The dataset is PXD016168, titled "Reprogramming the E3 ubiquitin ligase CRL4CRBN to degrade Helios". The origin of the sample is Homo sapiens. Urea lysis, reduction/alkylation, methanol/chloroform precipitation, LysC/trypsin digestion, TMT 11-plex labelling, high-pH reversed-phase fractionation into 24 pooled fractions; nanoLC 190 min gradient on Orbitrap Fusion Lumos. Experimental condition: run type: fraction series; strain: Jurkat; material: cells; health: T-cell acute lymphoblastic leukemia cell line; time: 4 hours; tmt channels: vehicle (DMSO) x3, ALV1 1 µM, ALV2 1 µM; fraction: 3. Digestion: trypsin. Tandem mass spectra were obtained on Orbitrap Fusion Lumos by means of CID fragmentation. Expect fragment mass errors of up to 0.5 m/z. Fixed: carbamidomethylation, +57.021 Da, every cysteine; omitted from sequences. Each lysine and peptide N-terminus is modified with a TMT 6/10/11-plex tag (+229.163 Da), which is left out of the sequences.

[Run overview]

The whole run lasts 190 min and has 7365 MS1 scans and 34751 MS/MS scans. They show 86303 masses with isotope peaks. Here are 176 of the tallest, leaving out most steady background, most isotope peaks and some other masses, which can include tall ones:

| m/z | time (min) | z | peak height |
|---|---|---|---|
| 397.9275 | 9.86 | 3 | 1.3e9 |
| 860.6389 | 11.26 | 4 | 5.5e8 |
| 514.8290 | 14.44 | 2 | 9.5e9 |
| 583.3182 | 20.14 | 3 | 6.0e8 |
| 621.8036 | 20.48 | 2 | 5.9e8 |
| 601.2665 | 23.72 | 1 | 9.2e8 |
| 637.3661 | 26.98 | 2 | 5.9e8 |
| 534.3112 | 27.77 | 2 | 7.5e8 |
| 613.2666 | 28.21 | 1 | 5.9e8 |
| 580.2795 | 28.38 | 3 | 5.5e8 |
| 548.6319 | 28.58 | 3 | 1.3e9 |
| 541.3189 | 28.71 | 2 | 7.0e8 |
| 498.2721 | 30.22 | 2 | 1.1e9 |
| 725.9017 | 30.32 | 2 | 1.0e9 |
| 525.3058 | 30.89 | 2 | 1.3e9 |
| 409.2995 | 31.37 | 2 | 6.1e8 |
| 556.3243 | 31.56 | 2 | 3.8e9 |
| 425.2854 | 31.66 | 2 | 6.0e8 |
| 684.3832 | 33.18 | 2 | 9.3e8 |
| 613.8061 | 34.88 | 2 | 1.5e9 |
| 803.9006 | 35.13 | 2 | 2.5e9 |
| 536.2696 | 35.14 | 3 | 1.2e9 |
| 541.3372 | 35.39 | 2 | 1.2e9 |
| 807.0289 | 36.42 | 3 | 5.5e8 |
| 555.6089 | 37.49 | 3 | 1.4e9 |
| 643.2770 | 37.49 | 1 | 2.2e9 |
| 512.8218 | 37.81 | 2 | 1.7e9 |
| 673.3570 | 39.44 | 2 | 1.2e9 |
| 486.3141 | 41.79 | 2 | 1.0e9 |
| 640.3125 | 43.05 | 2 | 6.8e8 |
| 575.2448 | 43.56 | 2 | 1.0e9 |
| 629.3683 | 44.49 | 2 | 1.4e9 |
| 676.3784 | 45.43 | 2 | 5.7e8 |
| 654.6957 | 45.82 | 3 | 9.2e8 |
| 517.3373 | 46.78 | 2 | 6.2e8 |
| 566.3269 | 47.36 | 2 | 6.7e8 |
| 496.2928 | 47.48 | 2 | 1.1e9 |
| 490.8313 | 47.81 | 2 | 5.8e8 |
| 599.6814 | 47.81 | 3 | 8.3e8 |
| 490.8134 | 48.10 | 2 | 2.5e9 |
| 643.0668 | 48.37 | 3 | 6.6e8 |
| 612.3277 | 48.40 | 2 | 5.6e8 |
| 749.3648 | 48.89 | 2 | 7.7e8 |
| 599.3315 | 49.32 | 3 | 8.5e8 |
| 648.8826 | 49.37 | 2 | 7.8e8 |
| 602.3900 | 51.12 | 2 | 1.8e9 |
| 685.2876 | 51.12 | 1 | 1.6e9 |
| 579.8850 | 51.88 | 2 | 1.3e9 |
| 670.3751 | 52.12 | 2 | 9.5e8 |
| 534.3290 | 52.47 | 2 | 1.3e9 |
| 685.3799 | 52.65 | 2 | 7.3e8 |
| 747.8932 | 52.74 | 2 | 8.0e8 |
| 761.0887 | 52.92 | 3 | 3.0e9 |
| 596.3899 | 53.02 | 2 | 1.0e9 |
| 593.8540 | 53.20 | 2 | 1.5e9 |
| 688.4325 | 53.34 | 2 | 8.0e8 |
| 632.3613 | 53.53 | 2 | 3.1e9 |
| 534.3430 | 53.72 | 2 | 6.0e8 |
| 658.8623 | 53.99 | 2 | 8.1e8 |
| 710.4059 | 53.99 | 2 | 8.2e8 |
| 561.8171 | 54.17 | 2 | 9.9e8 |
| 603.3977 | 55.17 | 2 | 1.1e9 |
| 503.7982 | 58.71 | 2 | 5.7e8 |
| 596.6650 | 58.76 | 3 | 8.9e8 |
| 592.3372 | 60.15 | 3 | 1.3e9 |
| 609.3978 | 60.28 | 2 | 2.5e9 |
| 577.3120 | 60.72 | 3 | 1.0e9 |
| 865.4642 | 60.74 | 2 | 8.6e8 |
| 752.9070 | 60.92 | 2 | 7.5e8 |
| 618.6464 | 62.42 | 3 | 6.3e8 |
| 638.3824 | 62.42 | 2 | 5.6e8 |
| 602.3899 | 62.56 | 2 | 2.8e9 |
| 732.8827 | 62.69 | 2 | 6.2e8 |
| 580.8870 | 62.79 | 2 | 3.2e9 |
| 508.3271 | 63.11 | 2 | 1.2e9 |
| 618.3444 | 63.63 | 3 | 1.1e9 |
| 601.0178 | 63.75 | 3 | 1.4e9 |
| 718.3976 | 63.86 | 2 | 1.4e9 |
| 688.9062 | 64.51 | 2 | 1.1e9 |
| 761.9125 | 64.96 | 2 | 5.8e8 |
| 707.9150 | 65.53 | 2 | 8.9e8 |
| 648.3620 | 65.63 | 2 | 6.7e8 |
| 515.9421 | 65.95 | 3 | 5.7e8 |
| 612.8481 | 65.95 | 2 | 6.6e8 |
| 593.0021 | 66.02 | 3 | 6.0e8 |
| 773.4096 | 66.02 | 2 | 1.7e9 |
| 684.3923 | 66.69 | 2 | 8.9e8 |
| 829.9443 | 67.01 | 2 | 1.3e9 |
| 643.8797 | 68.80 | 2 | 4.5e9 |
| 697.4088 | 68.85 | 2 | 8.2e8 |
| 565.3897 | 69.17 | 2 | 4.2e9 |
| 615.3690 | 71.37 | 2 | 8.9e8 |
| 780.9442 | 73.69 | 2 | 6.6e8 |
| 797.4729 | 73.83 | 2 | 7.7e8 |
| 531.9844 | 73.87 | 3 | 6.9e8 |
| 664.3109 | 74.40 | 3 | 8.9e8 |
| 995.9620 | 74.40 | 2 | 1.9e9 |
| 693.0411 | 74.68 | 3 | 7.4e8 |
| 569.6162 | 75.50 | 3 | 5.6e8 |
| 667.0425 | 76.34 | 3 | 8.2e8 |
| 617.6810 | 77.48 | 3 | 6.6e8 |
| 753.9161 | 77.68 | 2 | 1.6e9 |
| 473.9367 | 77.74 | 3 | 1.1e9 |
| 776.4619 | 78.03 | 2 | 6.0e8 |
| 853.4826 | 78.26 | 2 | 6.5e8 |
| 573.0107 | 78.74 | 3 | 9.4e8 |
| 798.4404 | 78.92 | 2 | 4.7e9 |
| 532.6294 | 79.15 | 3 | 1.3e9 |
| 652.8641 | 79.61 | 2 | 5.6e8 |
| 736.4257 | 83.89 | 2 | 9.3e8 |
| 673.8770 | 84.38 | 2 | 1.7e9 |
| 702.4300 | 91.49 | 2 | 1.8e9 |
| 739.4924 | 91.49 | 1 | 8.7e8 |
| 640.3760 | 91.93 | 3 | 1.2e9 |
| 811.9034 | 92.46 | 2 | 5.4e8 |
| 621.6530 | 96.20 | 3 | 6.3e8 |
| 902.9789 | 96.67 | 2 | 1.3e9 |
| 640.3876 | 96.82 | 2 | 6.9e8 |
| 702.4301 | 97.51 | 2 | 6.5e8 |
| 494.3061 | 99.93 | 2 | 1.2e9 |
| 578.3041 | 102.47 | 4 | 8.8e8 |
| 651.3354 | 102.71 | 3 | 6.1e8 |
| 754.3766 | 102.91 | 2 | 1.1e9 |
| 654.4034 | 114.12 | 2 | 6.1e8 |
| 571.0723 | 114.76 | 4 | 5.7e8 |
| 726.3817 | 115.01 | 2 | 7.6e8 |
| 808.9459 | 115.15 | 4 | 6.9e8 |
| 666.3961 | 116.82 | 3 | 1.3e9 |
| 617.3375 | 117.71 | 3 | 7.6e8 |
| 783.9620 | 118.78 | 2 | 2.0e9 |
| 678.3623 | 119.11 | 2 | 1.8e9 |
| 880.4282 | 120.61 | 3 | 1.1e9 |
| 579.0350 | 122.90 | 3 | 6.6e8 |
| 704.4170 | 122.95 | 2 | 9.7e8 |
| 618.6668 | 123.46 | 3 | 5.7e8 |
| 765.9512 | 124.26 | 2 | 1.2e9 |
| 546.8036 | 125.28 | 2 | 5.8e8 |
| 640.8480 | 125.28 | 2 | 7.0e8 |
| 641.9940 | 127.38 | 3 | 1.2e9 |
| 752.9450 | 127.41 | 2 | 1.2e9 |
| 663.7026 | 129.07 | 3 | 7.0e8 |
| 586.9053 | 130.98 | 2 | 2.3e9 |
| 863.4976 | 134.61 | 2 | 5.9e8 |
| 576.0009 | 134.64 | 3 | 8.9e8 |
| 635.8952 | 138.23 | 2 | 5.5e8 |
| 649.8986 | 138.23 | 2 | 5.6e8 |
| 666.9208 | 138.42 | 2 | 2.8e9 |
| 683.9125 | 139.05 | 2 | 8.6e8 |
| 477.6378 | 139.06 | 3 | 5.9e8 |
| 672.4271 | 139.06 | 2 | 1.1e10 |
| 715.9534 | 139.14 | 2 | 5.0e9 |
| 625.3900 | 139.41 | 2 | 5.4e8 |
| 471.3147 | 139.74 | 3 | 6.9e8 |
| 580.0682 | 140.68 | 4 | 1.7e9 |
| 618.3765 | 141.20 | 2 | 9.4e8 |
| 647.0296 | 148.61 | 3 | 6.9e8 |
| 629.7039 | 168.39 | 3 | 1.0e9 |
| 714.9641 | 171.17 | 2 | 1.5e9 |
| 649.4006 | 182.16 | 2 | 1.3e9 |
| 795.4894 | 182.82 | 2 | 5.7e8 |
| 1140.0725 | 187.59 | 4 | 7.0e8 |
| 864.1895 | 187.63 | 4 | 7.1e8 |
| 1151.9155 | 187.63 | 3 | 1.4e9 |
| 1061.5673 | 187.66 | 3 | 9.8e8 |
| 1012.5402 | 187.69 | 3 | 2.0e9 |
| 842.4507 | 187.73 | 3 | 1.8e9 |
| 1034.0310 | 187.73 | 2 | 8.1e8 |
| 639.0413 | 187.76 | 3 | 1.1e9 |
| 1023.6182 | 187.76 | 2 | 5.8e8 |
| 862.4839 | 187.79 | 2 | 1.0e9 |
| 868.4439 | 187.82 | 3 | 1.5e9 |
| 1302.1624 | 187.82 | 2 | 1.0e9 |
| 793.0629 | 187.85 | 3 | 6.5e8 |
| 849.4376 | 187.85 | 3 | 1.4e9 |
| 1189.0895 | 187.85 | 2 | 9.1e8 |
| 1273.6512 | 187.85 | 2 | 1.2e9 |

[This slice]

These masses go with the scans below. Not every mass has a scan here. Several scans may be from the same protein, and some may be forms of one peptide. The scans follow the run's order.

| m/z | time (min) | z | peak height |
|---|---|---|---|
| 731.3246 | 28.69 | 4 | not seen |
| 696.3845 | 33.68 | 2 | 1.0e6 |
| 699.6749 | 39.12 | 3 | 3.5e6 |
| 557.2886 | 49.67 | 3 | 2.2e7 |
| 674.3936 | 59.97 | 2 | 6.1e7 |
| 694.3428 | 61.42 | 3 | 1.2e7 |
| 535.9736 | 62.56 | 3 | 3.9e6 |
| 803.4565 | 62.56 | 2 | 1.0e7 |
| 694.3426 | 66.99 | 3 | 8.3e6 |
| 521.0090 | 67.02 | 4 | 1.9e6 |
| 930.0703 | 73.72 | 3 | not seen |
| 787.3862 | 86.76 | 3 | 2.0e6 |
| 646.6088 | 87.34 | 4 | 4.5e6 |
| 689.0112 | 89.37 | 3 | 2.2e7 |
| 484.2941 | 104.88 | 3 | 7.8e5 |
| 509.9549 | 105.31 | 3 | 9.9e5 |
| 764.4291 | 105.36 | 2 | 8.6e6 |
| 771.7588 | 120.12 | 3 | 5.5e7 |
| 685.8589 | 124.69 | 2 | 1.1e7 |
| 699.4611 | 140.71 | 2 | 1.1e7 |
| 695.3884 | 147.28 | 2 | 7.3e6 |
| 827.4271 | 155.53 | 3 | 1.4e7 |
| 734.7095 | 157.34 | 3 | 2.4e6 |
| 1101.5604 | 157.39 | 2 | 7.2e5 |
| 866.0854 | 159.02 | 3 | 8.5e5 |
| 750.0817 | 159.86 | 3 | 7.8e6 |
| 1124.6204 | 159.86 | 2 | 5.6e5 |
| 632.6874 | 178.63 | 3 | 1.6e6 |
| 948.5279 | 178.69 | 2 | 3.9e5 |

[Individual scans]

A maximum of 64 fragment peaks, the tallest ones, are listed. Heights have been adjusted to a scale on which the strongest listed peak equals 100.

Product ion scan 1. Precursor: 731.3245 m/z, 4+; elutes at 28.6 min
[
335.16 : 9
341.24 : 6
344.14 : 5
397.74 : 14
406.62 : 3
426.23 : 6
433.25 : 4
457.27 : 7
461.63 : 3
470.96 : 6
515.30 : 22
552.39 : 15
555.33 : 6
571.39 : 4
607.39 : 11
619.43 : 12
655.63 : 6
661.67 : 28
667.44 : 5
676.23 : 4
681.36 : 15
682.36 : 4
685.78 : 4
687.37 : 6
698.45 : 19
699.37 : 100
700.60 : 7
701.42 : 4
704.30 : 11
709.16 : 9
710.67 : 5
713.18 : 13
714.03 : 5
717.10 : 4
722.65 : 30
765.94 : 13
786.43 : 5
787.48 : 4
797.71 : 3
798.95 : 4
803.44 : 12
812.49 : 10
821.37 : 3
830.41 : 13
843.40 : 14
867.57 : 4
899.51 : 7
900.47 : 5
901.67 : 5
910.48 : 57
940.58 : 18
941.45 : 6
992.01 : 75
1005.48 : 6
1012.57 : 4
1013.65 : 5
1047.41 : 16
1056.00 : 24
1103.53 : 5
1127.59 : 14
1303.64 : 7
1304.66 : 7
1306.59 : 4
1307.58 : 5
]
Peak labels: 426.23 y3, 515.30 b3, 552.39 b8++, 571.39 y9++, 607.39 y14+++, 661.67 y15+++, 681.36 b5-H2O, 682.36 b5-H2O iso1, 699.37 b5, 704.30 y16+++, 709.16 y11++, 765.94 y12++, 803.44 y19+++, 812.49 b6, 830.41 y13++, 910.48 y14++, 940.58 b7, 941.45 b7 iso1, 992.01 y15++, 1056.00 y16++, 1303.64 y21++
Proposed peptide: SPTPSLQYCENCDTHFQDSNHR
Estimated confidence: 99%
From: G patch domain and ankyrin repeat-containing protein 1 (GPANK1, O95872)

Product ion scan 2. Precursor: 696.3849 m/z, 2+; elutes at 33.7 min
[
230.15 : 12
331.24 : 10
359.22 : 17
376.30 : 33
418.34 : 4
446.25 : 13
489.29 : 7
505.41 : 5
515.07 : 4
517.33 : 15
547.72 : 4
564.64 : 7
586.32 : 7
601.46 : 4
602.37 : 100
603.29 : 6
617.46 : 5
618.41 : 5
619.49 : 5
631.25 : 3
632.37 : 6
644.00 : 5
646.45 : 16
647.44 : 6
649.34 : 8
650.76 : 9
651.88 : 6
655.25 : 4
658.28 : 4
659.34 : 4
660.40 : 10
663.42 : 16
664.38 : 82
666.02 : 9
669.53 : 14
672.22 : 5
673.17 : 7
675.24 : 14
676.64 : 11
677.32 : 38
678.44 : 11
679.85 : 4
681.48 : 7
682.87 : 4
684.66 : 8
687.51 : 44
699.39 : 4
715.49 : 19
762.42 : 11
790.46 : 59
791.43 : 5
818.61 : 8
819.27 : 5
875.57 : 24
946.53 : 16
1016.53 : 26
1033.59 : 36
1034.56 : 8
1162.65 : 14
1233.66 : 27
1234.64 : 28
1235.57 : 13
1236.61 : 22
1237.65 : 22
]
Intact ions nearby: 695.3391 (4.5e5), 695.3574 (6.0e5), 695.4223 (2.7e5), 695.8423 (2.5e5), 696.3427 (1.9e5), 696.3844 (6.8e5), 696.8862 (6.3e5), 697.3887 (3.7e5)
Peak labels: 331.24 a1, 359.22 b1, 376.30 y1, 418.34 a2, 446.25 b2, 489.29 a3, 505.41 y2, 517.33 b3, 602.37 y3, 603.29 y3 iso1, 649.34 a4, 677.32 b4, 678.44 b4 iso1, 687.51 precursor-H2O++, 715.49 y4, 762.42 a5, 790.46 b5, 791.43 b5 iso1, 875.57 y5, 946.53 y6, 1016.53 b7, 1033.59 y7, 1034.56 y7 iso1
Proposed peptide: ESACLPEK
Estimated confidence: 99%
From: Ankyrin repeat domain-containing protein 11 (ANKRD11, Q6UB99)

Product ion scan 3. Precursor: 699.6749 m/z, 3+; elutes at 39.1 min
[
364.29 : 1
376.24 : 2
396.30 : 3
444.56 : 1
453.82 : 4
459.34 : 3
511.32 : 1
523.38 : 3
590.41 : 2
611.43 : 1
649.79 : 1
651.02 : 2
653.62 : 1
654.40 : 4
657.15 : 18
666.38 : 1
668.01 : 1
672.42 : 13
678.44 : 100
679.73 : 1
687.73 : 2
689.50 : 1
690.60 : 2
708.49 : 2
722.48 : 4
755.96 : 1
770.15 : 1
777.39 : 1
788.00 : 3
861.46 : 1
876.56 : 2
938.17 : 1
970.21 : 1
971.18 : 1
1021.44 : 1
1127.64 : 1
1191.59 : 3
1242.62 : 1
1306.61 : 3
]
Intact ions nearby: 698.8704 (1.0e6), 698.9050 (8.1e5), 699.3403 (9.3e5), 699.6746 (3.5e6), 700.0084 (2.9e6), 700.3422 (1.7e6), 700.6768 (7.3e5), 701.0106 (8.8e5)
Peak labels: 396.30 y4++, 453.82 y5++, 523.38 y2, 654.40 y3, 722.48 b11++, 788.00 b12++, 876.56 b6, 1191.59 b9, 1306.61 b10
Proposed peptide: DVM(ox)EGVTVDDHMM(ox)K
Estimated confidence: 95%
From: DBIRD complex subunit ZNF326 (ZNF326, Q5BKZ1)

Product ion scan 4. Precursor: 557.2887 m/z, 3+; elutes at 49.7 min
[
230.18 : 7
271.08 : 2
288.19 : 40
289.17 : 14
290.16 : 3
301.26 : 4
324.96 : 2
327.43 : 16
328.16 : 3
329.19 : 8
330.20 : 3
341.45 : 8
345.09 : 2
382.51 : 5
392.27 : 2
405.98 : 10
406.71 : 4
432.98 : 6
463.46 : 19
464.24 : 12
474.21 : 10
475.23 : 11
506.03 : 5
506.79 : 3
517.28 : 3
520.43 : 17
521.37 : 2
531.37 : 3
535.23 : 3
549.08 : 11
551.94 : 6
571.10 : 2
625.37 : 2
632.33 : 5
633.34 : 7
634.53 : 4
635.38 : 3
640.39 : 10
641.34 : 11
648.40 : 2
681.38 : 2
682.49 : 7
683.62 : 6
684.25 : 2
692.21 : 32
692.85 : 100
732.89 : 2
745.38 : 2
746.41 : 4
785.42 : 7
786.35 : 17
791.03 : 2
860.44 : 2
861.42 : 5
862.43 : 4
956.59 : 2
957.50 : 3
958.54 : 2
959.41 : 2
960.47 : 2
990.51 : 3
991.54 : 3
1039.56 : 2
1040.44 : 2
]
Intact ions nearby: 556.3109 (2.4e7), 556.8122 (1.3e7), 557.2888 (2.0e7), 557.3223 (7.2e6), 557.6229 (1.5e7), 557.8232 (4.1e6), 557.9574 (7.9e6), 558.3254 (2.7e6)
Peak labels: 288.19 y2, 341.45 b3++, 405.98 b4++, 463.46 b5++, 531.37 y4, 632.33 y5, 681.38 b3, 692.21 b9++, 745.38 y6, 860.44 y7
Proposed peptide: QWHEDITQDLR
Estimated confidence: 99%
From: Histone acetyltransferase p300 (EP300, Q09472)

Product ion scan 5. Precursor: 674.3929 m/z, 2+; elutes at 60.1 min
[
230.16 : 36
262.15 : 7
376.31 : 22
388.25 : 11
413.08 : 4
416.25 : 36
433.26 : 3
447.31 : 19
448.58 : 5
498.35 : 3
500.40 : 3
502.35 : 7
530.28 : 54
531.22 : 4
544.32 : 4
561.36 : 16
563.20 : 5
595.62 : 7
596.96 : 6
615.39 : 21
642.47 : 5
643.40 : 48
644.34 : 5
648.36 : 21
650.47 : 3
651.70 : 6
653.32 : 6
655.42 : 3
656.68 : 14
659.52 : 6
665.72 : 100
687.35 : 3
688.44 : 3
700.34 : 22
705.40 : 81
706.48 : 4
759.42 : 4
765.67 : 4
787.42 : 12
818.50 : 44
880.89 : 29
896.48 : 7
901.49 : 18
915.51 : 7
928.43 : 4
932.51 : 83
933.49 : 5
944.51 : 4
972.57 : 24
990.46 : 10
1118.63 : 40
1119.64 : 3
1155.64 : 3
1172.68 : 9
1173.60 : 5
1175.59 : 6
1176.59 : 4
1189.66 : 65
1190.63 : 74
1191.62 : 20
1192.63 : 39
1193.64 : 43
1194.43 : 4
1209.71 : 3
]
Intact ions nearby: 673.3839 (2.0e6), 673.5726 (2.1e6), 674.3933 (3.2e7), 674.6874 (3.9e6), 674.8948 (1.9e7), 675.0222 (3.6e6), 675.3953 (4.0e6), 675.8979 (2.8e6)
Peak labels: 376.31 y1, 388.25 a1, 416.25 b1, 447.31 y2, 502.35 a2, 530.28 b2, 531.22 b2 iso1, 544.32 y3-NH3, 561.36 y3, 615.39 a3, 643.40 b3, 644.34 b3 iso1, 648.36 y4, 665.72 precursor-H2O++, 687.35 y5-H2O, 688.44 y5-NH3, 700.34 b4, 705.40 y5, 706.48 y5 iso1, 759.42 a5, 787.42 b5, 818.50 y6, 901.49 b6, 915.51 y7-NH3, 932.51 y7, 933.49 y7 iso1, 944.51 a7, 972.57 b7
Proposed peptide: WNLGSNAK
Estimated confidence: 99%
From: T-cell surface glycoprotein CD3 gamma chain (CD3G, P09693)

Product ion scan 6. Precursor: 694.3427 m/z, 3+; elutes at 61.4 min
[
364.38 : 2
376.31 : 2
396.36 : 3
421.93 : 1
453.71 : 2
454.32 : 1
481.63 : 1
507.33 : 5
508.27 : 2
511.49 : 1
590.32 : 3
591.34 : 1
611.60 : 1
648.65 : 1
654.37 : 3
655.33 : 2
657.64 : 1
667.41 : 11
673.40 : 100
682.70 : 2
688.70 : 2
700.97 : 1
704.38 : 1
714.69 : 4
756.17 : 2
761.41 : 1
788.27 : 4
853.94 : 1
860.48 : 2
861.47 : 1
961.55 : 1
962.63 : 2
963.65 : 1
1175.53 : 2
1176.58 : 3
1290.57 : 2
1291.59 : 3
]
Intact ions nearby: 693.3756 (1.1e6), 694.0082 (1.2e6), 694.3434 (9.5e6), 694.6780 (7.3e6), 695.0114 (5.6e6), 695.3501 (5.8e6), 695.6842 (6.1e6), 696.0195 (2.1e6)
Against scan 3, the neutral mass is about 16.00 Da lighter. The peaks in common include scan 3's y3 and y4++. Shifted by that mass, divided by the ion's charge: that scan's b9 to 1175.53, b11++ to 714.69, y2 to 507.33.
Peak labels: 376.31 y1, 396.36 y4++, 507.33 y2, 508.27 y2 iso1, 654.37 y3, 704.38 b4, 714.69 b11++, 761.41 b5, 1175.53 b9
Proposed peptide: DVMEGVTVDDHM(ox)MK
Estimated confidence: 85%
From: DBIRD complex subunit ZNF326 (ZNF326, Q5BKZ1)

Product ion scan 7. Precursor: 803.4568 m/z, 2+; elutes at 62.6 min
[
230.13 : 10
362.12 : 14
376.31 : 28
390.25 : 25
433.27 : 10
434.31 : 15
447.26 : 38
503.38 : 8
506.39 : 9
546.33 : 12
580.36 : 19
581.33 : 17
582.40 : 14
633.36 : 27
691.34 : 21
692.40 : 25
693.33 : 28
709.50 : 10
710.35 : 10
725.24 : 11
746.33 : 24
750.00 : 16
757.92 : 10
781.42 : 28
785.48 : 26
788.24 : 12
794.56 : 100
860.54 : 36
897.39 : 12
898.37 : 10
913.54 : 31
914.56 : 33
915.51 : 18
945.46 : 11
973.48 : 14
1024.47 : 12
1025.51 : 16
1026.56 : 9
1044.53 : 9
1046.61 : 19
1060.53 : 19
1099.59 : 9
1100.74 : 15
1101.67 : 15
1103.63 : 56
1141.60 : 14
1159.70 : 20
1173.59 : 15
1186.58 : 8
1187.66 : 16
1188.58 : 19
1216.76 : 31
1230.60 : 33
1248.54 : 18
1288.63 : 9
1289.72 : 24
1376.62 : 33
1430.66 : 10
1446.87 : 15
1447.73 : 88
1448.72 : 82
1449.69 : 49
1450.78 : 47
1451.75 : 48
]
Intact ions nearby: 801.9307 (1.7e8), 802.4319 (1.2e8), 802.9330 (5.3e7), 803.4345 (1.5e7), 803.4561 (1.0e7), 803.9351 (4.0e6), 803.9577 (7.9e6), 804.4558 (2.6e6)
Peak labels: 362.12 a1, 376.31 y1, 390.25 b1, 447.26 y2, 503.38 b2, 546.33 y3, 633.36 y4, 746.33 b5, 794.56 precursor-H2O++, 860.54 y6, 945.46 a7, 973.48 b7, 1046.61 y8, 1060.53 b8, 1103.63 y9, 1141.60 b9-H2O, 1159.70 b9, 1216.76 y10, 1230.60 b10
Proposed peptide: CIGGENLSVAK
Estimated confidence: 99%
From: 26S proteasome non-ATPase regulatory subunit 5 (PSMD5, Q16401)

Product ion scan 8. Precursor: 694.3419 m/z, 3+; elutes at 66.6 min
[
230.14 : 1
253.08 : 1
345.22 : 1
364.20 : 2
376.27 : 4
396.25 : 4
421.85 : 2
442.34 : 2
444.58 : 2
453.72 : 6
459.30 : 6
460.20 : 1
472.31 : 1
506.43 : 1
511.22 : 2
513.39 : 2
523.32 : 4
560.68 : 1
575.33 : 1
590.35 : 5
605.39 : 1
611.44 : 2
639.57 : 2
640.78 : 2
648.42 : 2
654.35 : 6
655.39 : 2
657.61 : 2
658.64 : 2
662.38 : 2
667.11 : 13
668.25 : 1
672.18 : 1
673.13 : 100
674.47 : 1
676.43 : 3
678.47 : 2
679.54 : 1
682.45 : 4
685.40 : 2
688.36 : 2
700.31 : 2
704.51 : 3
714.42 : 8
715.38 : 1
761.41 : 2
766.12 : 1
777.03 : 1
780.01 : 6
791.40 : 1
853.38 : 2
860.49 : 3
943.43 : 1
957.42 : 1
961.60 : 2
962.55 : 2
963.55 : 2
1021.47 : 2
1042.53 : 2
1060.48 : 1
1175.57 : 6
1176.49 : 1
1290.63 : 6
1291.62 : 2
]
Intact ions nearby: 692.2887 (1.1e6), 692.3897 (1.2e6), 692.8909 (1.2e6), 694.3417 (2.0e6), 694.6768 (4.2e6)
The same precursor as scan 6, but 5 min later. A modification may sit on another residue here, which would move the fragments between the two sites. Shared peaks include that scan's b5, b9, b11++, y1, y3 and y4++.
Peak labels: 376.27 y1, 396.25 y4++, 453.72 y5++, 523.32 y2, 611.44 y8++, 654.35 y3, 655.39 y3 iso1, 676.43 a4, 688.36 precursor-H2O+++, 714.42 b11++, 761.41 b5, 780.01 b12++, 853.38 b13++, 860.49 b6, 961.60 b7, 1021.47 y6, 1175.57 b9, 1176.49 b9 iso1, 1290.63 b10, 1291.62 b10 iso1
Proposed peptide: DVMEGVTVDDHMM(ox)K
Estimated confidence: 98%
From: DBIRD complex subunit ZNF326 (ZNF326, Q5BKZ1)

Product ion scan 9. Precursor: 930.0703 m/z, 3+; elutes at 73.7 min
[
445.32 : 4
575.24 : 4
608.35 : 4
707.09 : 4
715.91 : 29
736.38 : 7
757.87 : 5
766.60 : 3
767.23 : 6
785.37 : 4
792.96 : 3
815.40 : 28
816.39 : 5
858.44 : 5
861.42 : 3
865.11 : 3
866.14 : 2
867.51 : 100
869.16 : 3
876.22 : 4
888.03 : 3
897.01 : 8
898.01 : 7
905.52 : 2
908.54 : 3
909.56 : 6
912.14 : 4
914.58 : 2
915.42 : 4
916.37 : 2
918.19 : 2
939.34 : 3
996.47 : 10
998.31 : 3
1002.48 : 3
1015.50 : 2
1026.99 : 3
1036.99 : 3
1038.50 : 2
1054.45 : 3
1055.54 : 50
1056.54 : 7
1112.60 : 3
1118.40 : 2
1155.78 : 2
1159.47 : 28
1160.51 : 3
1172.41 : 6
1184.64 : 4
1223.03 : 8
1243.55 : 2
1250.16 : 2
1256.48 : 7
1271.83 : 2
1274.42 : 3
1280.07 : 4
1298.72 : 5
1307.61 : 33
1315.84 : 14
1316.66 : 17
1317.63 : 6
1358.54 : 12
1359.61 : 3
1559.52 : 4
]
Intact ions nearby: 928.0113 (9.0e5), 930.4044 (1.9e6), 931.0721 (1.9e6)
Peak labels: 445.32 b2, 608.35 b3, 715.91 y13++, 736.38 b4, 757.87 b11++, 785.37 y7, 815.40 b12++, 867.51 y16++, 897.01 b13++, 939.34 y9, 996.47 y10, 998.31 y18++, 1002.48 b16++, 1026.99 y19++, 1038.50 b7-NH3, 1055.54 b7, 1056.54 b7 iso1, 1112.60 b8, 1159.47 y11, 1160.51 y11 iso1, 1172.41 y21++, 1184.64 b20++, 1223.03 y22++, 1243.55 b9, 1250.16 b21++, 1256.48 y12-H2O, 1274.42 y12, 1307.61 b22++, 1358.54 b10, 1359.61 b10 iso1
Proposed peptide: NTYQGFN(deam)GMDRDYGPGSYGGMDR
Estimated confidence: 98%
From: DBIRD complex subunit ZNF326 (ZNF326, Q5BKZ1)

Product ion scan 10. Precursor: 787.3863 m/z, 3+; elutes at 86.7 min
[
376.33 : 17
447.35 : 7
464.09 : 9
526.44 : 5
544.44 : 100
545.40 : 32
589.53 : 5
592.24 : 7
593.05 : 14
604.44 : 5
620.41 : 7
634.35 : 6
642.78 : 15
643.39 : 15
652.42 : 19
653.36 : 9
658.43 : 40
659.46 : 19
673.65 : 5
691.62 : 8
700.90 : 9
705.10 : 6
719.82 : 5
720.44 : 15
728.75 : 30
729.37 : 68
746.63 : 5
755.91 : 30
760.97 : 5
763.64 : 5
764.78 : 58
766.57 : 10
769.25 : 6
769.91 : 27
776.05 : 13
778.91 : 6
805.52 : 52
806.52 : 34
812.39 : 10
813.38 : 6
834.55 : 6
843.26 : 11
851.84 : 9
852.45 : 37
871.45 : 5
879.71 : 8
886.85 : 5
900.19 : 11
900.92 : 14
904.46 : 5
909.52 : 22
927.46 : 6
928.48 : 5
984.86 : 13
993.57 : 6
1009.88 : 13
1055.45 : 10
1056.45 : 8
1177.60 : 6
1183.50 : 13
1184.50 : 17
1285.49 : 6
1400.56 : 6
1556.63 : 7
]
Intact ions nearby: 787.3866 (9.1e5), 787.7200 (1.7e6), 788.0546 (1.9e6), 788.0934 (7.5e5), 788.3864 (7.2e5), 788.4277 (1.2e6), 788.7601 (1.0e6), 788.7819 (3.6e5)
Peak labels: 376.33 y1, 447.35 y2, 526.44 y3-H2O, 544.44 y3, 545.40 y3 iso1, 589.53 y9++, 642.78 b8++, 652.42 b3, 658.43 y4, 659.46 y4 iso1, 691.62 b9-H2O++, 719.82 b10-H2O++, 728.75 b10++, 805.52 y5, 806.52 y5 iso1, 812.39 b4, 813.38 b4 iso1, 851.84 b12++, 900.19 b13-H2O++, 927.46 b5, 1055.45 b6, 1177.60 y9, 1183.50 b7
Proposed peptide: CYVCDQQTN(deam)GVFNPAK
Estimated confidence: 90%
From: E3 ubiquitin-protein ligase RNF113A (RNF113A, O15541)

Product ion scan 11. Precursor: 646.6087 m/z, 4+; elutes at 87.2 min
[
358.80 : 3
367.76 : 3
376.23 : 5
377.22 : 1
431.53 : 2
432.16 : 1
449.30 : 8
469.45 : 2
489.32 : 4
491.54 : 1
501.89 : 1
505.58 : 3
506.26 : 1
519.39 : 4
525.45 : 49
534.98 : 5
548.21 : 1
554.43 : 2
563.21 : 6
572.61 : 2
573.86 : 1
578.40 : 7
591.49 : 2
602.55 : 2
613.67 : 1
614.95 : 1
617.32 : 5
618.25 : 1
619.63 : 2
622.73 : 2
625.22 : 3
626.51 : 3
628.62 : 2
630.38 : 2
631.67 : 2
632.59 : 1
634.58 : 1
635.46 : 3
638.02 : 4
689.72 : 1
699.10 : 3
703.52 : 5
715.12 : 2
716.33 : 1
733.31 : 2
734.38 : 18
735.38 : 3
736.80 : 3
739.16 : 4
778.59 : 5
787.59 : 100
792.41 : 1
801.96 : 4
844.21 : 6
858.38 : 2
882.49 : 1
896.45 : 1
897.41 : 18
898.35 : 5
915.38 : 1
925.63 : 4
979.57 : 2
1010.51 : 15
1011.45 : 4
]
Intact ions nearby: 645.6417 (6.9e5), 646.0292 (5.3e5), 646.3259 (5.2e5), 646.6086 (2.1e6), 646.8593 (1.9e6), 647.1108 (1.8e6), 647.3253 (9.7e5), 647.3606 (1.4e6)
Peak labels: 376.23 y1, 377.22 y1 iso1, 489.32 y2, 525.45 y12+++, 578.40 y8++, 626.51 y3, 703.52 y10++, 734.38 b5, 735.38 b5 iso1, 739.16 y11++, 787.59 y12++, 801.96 b13++, 844.21 y13++, 897.41 b6, 898.35 b6 iso1, 925.63 y14++, 1010.51 b7, 1011.45 b7 iso1
Proposed peptide: SACSVYIPALHSSVQQHLK
Estimated confidence: 99%
From: DBIRD complex subunit ZNF326 (ZNF326, Q5BKZ1)

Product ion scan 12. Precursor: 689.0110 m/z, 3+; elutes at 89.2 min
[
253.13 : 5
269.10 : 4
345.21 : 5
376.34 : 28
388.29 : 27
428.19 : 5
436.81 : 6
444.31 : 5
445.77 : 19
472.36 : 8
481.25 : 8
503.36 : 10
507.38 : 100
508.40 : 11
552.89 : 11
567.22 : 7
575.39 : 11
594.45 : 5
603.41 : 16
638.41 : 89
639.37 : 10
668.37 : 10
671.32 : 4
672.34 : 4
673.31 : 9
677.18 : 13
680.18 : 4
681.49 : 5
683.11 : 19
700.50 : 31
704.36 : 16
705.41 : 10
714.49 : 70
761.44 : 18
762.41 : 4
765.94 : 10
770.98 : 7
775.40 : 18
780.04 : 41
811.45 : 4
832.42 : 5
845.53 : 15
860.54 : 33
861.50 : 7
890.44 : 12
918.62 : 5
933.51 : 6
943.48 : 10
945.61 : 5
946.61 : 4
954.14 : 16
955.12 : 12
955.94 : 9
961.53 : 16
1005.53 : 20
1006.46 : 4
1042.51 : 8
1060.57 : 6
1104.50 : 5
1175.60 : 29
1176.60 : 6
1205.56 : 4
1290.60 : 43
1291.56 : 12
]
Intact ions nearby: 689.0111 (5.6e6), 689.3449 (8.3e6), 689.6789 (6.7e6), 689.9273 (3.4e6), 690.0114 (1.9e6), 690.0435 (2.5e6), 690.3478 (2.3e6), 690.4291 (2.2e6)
Compared with scan 8, the neutral mass is about 15.99 Da lighter. Shared peaks include that scan's b5, b6, b7, b9, b10, b11++, b12++ and y1. Shifted by that mass, divided by the ion's charge: that scan's b13++ to 845.53, y2 to 507.38, y3 to 638.41, y4++ to 388.29, y5++ to 445.77.
Peak labels: 345.21 b1, 376.34 y1, 388.29 y4++, 444.31 b2, 445.77 y5++, 472.36 b7-H2O++, 481.25 b7++, 503.36 y6++, 507.38 y2, 508.40 y2 iso1, 552.89 y7++, 575.39 b3, 594.45 y8-H2O++, 603.41 y8++, 638.41 y3, 639.37 y3 iso1, 681.49 y10++, 683.11 precursor-H2O+++, 704.36 b4, 714.49 b11++, 761.44 b5, 762.41 b5 iso1, 770.98 b12-H2O++, 775.40 y4, 780.04 b12++, 811.45 y12++, 845.53 b13++, 860.54 b6, 861.50 b6 iso1, 890.44 y5, 943.48 b7-H2O, 961.53 b7, 1005.53 y6, 1006.46 y6 iso1, 1042.51 b8-H2O, 1060.57 b8, 1104.50 y7, 1175.60 b9, 1176.60 b9 iso1, 1205.56 y8, 1290.60 b10, 1291.56 b10 iso1
Proposed peptide: DVMEGVTVDDHMMK
Estimated confidence: 99%
From: DBIRD complex subunit ZNF326 (ZNF326, Q5BKZ1)

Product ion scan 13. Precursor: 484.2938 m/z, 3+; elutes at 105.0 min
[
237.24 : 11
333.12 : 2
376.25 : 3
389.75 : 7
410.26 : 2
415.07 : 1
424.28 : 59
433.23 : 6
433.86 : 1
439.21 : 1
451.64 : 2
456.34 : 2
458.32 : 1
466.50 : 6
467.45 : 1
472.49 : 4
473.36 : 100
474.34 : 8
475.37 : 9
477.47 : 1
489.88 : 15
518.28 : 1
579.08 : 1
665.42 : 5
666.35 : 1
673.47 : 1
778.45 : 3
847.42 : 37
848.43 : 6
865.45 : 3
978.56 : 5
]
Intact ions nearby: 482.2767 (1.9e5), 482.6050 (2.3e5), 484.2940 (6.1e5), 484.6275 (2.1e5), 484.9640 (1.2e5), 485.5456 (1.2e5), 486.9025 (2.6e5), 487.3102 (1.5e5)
Peak labels: 237.24 y2++, 376.25 y1, 389.75 b5++, 424.28 b6-H2O++, 433.23 b6++, 473.36 y2, 474.34 y2 iso1, 489.88 b7++, 518.28 b3, 665.42 b4, 666.35 b4 iso1, 673.47 y4, 778.45 b5, 847.42 b6-H2O, 865.45 b6, 978.56 b7
Proposed peptide: SNSFISIPK
Estimated confidence: 99%
From: Ankyrin repeat domain-containing protein 11 (ANKRD11, Q6UB99)

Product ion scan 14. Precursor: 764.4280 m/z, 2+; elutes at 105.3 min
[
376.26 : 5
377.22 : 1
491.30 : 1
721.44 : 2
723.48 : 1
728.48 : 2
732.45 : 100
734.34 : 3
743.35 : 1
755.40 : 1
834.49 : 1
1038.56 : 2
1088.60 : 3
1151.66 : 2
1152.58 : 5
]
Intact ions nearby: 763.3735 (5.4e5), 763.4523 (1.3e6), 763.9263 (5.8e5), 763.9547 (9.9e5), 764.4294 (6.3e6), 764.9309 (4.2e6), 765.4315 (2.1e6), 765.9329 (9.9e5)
Peak labels: 376.26 y1, 491.30 y2, 1038.56 y7, 1152.58 b8
Proposed peptide: M(ox)IGFLTEDK
Estimated confidence: 90%
From: T-cell surface glycoprotein CD3 gamma chain (CD3G, P09693)

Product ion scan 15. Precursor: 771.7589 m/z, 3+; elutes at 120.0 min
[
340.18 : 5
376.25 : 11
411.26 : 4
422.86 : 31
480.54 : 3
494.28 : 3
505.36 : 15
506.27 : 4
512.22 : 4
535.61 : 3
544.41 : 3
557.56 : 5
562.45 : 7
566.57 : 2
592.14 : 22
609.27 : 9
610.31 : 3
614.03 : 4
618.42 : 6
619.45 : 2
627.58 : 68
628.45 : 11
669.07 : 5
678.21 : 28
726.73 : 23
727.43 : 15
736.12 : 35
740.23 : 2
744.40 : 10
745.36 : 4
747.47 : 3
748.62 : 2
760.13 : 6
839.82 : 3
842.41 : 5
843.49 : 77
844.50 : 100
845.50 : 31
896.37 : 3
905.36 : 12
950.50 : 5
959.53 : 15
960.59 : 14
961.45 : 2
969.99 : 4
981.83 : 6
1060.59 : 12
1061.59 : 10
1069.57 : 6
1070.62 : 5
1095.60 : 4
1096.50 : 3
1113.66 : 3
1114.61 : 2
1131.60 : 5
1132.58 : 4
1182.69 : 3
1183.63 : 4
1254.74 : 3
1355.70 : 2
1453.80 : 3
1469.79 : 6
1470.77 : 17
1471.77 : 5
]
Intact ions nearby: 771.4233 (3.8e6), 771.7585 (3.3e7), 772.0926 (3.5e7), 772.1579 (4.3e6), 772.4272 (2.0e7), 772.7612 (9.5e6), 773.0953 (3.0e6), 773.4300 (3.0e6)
Peak labels: 376.25 y1, 422.86 y5++, 505.36 y2, 506.27 y2 iso1, 592.14 b10++, 618.42 y3, 619.45 y3 iso1, 627.58 b11++, 678.21 b12++, 736.12 y11++, 744.40 b6, 745.36 b6 iso1, 747.47 y4, 843.49 b7, 844.50 y5, 845.50 y5 iso1, 905.36 b16++, 950.50 y16++, 959.53 y6, 1060.59 y7, 1061.59 y7 iso1, 1069.57 b9, 1070.62 b9 iso1, 1113.66 y8-H2O, 1131.60 y8, 1132.58 y8 iso1, 1182.69 b10, 1355.70 y10-H2O, 1453.80 y11-NH3, 1469.79 b13, 1470.77 y11, 1471.77 y11 iso1
Proposed peptide: PSTASAVPELATDPELEK
Estimated confidence: 99%
From: N(6)-adenosine-methyltransferase catalytic subunit METTL3 (METTL3, Q86U44)

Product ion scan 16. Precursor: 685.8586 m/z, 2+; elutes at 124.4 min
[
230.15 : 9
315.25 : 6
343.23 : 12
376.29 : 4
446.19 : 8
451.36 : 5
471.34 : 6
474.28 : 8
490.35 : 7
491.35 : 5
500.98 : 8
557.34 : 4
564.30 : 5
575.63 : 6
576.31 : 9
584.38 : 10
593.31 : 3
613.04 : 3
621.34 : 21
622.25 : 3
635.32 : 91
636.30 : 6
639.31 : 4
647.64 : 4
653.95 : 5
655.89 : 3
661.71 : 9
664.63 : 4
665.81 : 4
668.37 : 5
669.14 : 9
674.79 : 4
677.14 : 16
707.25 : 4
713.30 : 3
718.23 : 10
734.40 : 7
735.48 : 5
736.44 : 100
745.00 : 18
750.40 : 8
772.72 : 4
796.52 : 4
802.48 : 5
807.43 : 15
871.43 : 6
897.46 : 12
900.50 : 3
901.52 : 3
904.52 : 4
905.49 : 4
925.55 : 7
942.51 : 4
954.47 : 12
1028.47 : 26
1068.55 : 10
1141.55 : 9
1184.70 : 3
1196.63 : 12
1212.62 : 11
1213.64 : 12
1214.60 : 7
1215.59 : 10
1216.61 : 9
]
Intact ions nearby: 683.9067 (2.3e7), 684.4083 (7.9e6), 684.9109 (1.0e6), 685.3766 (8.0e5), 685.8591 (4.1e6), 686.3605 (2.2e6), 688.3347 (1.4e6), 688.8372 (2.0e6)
Peak labels: 315.25 a1, 343.23 b1, 446.19 a2, 474.28 b2, 564.30 y4, 593.31 a3, 621.34 b3, 622.25 b3 iso1, 635.32 y5, 636.30 y5 iso1, 677.14 precursor-H2O++, 736.44 b4, 750.40 y6, 807.43 b5, 897.46 y7, 954.47 b6, 1028.47 y8, 1068.55 b7, 1196.63 b8
Proposed peptide: LMFDAFNQR
Estimated confidence: 99%
From: Phagosome assembly factor 1 (PHAF1, Q9BSU1)

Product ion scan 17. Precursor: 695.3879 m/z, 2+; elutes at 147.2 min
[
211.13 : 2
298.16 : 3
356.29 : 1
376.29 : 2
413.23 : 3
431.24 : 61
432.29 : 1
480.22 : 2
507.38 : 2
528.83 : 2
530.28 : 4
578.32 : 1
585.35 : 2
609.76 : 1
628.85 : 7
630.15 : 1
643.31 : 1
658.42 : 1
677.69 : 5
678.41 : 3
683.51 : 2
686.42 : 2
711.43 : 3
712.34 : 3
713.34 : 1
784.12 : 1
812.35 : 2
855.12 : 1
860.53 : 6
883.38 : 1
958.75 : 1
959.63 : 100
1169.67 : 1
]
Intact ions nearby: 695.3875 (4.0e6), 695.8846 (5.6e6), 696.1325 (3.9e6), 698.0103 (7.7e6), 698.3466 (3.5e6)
Peak labels: 431.24 y4, 432.29 y4 iso1, 530.28 y5, 712.34 y7-H2O, 713.34 y7-H2O iso1, 860.53 b6, 959.63 b7, 1169.67 b9
Proposed peptide: SLETSLVPLSD
Estimated confidence: 90%
From: Galactokinase (GALK1, P51570)

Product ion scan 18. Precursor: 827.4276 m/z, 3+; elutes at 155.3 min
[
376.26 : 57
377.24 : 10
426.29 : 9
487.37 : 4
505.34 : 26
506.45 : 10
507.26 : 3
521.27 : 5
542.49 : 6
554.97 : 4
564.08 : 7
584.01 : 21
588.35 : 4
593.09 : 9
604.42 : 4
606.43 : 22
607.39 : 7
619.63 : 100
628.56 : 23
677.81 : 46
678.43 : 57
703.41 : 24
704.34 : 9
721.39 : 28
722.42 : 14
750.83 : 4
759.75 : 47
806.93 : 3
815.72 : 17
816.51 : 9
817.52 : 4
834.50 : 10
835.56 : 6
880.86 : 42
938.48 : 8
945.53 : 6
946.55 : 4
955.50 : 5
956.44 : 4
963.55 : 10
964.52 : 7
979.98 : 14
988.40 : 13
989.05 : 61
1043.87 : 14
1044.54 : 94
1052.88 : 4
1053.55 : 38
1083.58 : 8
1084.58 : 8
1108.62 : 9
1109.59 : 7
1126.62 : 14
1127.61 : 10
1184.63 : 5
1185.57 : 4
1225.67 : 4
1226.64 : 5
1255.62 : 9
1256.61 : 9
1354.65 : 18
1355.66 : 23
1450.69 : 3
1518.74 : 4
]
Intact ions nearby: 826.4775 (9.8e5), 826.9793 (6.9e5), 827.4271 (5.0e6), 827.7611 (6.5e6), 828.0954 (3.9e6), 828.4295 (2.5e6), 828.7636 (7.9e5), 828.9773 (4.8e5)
Peak labels: 376.26 y1, 377.24 y1 iso1, 426.29 b2, 487.37 y2-H2O, 505.34 y2, 506.45 y2 iso1, 542.49 b9++, 584.01 b10-H2O++, 588.35 y3-H2O, 593.09 b10++, 606.43 y3, 607.39 y3 iso1, 619.63 b11-H2O++, 628.56 b11++, 677.81 b12++, 703.41 y4-H2O, 721.39 y4, 722.42 y4 iso1, 759.75 b13++, 834.50 y5, 835.56 y5 iso1, 880.86 b15++, 945.53 y6-H2O, 955.50 b7, 956.44 b7 iso1, 963.55 y6, 964.52 y6 iso1, 988.40 b17++, 1083.58 b9, 1108.62 y7-H2O, 1126.62 y7, 1127.61 y7 iso1, 1184.63 b10, 1185.57 b10 iso1, 1225.67 y8, 1255.62 b11, 1354.65 b12
Proposed peptide: PVGPEDMGATAVYELDTEK
Estimated confidence: 99%
From: E3 ubiquitin-protein ligase RNF113A (RNF113A, O15541)

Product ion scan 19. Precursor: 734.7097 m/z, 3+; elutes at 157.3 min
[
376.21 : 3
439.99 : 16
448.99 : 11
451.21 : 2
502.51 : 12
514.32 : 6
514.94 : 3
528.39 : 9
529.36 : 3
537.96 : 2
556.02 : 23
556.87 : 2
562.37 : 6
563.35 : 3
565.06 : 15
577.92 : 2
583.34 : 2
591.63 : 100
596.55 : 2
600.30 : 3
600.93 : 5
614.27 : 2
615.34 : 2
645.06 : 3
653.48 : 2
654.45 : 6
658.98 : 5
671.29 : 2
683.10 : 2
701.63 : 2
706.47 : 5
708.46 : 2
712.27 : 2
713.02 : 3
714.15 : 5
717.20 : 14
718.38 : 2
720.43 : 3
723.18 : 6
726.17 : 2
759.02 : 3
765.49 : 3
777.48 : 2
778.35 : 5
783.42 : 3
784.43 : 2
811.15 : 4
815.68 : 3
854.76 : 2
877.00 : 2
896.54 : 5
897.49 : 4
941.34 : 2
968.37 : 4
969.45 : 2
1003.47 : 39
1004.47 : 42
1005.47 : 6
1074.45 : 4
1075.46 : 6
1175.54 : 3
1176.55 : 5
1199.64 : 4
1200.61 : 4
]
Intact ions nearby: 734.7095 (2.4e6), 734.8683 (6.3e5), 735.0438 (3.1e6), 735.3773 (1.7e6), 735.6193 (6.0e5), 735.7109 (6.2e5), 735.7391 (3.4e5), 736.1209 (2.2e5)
Peak labels: 448.99 b8++, 451.21 y3, 502.51 y7++, 528.39 b4, 529.36 b4 iso1, 556.02 b10-H2O++, 565.06 b10++, 591.63 b11-H2O++, 614.27 y4, 765.49 b7-H2O, 777.48 y5, 783.42 b7, 784.43 b7 iso1, 896.54 b8, 897.49 b8 iso1, 1003.47 y7, 1074.45 y8, 1175.54 y9, 1199.64 b11
Proposed peptide: VAGAPGTLMTAPEYYEFR
Estimated confidence: 99%
From: DALR anticodon-binding domain-containing protein 3 (DALRD3, Q5D0E6)

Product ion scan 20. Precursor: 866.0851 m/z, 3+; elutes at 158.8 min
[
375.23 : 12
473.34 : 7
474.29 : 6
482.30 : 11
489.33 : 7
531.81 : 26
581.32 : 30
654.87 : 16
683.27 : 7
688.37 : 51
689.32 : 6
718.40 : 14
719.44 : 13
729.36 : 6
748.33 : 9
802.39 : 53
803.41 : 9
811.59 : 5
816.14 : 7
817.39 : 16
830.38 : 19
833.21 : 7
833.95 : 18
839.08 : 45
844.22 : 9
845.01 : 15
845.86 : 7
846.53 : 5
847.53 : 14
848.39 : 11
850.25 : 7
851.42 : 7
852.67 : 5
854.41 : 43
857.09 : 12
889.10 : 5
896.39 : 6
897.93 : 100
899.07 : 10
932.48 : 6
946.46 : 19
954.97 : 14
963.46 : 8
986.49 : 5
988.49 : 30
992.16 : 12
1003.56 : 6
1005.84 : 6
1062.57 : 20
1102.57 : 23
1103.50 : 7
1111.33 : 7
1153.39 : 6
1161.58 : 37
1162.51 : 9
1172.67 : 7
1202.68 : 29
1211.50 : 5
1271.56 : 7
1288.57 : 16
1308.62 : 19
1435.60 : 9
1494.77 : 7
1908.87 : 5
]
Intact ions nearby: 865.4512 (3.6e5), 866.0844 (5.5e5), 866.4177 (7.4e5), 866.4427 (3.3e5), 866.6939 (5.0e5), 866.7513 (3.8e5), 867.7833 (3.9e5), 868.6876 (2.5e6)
Peak labels: 375.23 y3, 482.30 b6++, 531.81 b7++, 581.32 b8++, 654.87 b9++, 683.27 b10++, 688.37 y6, 689.32 y6 iso1, 718.40 y12++, 748.33 b11++, 802.39 y7, 803.41 y7 iso1, 817.39 y14++, 889.10 b13-H2O++, 897.93 b13++, 954.97 b14++, 963.46 b6, 988.49 y8, 1003.56 b15++, 1062.57 b7, 1102.57 y9, 1103.50 y9 iso1, 1161.58 b8, 1162.51 b8 iso1, 1202.68 b19-H2O++, 1211.50 b19++, 1271.56 y11-NH3, 1288.57 y11, 1308.62 b9, 1435.60 y12, 1494.77 b11, 1908.87 b14
Proposed peptide: LECSPM(ox)VVFGENWNPSETVR
Estimated confidence: 99%
From: N-lysine methyltransferase SMYD2 (SMYD2, Q9NRG4)

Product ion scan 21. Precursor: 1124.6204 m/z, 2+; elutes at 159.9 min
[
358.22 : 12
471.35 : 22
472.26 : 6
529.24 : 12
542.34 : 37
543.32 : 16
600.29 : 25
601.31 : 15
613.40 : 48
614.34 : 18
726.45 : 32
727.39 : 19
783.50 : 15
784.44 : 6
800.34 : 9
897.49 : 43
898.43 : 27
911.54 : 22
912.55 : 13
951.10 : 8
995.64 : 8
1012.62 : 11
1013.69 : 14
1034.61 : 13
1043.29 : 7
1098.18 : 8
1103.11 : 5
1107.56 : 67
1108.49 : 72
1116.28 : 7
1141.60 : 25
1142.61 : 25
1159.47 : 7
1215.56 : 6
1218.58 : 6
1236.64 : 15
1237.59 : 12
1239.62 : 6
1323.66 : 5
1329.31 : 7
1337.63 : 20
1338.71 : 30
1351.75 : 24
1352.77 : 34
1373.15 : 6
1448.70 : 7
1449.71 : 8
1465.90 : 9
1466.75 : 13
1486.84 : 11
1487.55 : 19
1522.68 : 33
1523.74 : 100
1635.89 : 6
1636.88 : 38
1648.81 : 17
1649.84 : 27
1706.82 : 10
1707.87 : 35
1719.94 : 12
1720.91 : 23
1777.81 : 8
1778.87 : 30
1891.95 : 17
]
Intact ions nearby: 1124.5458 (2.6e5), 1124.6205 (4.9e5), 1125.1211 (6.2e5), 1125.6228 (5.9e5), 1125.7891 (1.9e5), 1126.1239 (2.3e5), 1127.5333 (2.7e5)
Peak labels: 358.22 b1, 471.35 b2, 472.26 b2 iso1, 529.24 y4, 542.34 b3, 543.32 b3 iso1, 600.29 y5, 613.40 b4, 614.34 b4 iso1, 726.45 b5, 727.39 b5 iso1, 783.50 b6, 784.44 b6 iso1, 800.34 y7, 897.49 y8, 898.43 y8 iso1, 911.54 b7, 912.55 b7 iso1, 995.64 b8-NH3, 1012.62 b8, 1107.56 y10, 1141.60 b9, 1218.58 y11-H2O, 1236.64 y11, 1237.59 y11 iso1, 1323.66 a11, 1337.63 y12, 1351.75 b11, 1465.90 y13, 1522.68 y14, 1635.89 y15, 1648.81 b14, 1706.82 y16, 1719.94 b15, 1777.81 y17
Proposed peptide: QLAALGQTEPLPAEAPWAR
Estimated confidence: 99%
From: Rho guanine nucleotide exchange factor 2 (ARHGEF2, Q92974)

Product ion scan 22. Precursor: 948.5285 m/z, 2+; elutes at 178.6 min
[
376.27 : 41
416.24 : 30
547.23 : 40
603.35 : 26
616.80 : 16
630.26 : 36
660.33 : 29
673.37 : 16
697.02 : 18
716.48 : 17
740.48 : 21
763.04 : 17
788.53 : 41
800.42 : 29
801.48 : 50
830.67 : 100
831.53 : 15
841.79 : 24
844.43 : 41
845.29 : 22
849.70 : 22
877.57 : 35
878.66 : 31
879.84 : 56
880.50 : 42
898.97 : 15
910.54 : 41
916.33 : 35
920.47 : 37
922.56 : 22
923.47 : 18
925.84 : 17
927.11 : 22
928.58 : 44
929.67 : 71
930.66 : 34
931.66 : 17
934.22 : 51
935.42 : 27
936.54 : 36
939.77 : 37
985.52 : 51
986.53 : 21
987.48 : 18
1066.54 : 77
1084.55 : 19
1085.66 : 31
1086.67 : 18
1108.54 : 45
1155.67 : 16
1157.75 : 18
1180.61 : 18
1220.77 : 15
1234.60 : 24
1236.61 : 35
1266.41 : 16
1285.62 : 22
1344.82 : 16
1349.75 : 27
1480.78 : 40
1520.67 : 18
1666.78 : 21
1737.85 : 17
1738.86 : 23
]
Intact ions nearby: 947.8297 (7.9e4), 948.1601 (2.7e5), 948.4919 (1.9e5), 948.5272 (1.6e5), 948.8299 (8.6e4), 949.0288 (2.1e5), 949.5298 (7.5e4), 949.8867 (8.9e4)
Peak labels: 376.27 y1, 416.24 b1, 547.23 b2, 603.35 y3, 660.33 b3, 716.48 y4, 788.53 b4, 830.67 y5, 831.53 y5 iso1, 939.77 precursor-H2O++, 1066.54 b6, 1108.54 y7, 1180.61 b7, 1236.61 y8, 1349.75 y9, 1480.78 y10, 1520.67 b10
Proposed peptide: WMIQYN(deam)NLNLK
Estimated confidence: 90%
Alternatives: WMIQYNN(deam)LNLK (confidence 5%)
Too few site-determining ions to place the modification firmly.
From: C-1-tetrahydrofolate synthase, cytoplasmic (MTHFD1, P11586)

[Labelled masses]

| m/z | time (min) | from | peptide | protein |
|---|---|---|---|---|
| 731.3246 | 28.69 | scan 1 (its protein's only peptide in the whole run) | SPTPSLQYCENCDTHFQDSNHR | GPANK1 (rests on one peptide) |
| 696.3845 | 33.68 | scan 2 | ESACLPEK | ANKRD11 |
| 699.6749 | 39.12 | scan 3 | DVM(ox)EGVTVDDHMM(ox)K | ZNF326 |
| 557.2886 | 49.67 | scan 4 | QWHEDITQDLR | EP300 |
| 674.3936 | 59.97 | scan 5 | WNLGSNAK | CD3G |
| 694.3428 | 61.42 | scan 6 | DVMEGVTVDDHM(ox)MK | ZNF326 |
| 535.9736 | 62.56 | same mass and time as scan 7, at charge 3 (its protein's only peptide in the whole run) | CIGGENLSVAK | PSMD5 (rests on one peptide) |
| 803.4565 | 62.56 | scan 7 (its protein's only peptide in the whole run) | CIGGENLSVAK | PSMD5 (rests on one peptide) |
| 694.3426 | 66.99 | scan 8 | DVMEGVTVDDHMM(ox)K | ZNF326 |
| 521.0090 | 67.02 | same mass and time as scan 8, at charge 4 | DVMEGVTVDDHMM(ox)K | ZNF326 |
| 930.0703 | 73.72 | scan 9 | NTYQGFN(deam)GMDRDYGPGSYGGMDR | ZNF326 |
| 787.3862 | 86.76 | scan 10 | CYVCDQQTN(deam)GVFNPAK | RNF113A |
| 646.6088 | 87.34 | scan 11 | SACSVYIPALHSSVQQHLK | ZNF326 |
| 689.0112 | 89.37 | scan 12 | DVMEGVTVDDHMMK | ZNF326 |
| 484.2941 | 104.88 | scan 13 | SNSFISIPK | ANKRD11 |
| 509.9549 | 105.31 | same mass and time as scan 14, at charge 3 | M(ox)IGFLTEDK | CD3G |
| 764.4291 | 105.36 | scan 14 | M(ox)IGFLTEDK | CD3G |
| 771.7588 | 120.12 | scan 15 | PSTASAVPELATDPELEK | METTL3 |
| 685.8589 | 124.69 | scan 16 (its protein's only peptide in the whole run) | LMFDAFNQR | PHAF1 (rests on one peptide) |
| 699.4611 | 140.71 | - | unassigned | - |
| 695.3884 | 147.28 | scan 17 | SLETSLVPLSD | GALK1 |
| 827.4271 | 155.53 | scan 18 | PVGPEDMGATAVYELDTEK | RNF113A |
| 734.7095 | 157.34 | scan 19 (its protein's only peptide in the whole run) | VAGAPGTLMTAPEYYEFR | DALRD3 (rests on one peptide) |
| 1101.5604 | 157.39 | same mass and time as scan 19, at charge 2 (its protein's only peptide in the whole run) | VAGAPGTLMTAPEYYEFR | DALRD3 (rests on one peptide) |
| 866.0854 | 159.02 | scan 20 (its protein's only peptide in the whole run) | LECSPM(ox)VVFGENWNPSETVR | SMYD2 (rests on one peptide) |
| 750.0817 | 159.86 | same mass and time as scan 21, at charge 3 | QLAALGQTEPLPAEAPWAR | ARHGEF2 |
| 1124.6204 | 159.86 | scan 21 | QLAALGQTEPLPAEAPWAR | ARHGEF2 |
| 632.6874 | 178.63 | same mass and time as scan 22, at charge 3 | WMIQYN(deam)NLNLK (site uncertain) | MTHFD1 |
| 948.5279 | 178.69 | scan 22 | WMIQYN(deam)NLNLK (site uncertain) | MTHFD1 |

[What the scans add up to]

- Scans 2 and 13: 2 peptides of Ankyrin repeat domain-containing protein 11 (ANKRD11, Q6UB99). These scans cover residues 377-385 and 1336-1343 of its 2663 residues.
- Scans 3, 6, 8, 9, 11 and 12: 3 peptides of DBIRD complex subunit ZNF326 (ZNF326, Q5BKZ1). These scans cover residues 14-36, 388-401 and 408-426 of its 582 residues.
- Scans 5 and 14: 2 peptides of T-cell surface glycoprotein CD3 gamma chain (CD3G, P09693). These scans cover residues 61-69 and 72-79 of its 182 residues.
- Scans 10 and 18: 2 peptides of E3 ubiquitin-protein ligase RNF113A (RNF113A, O15541). These scans cover residues 108-126 and 296-311 of its 343 residues.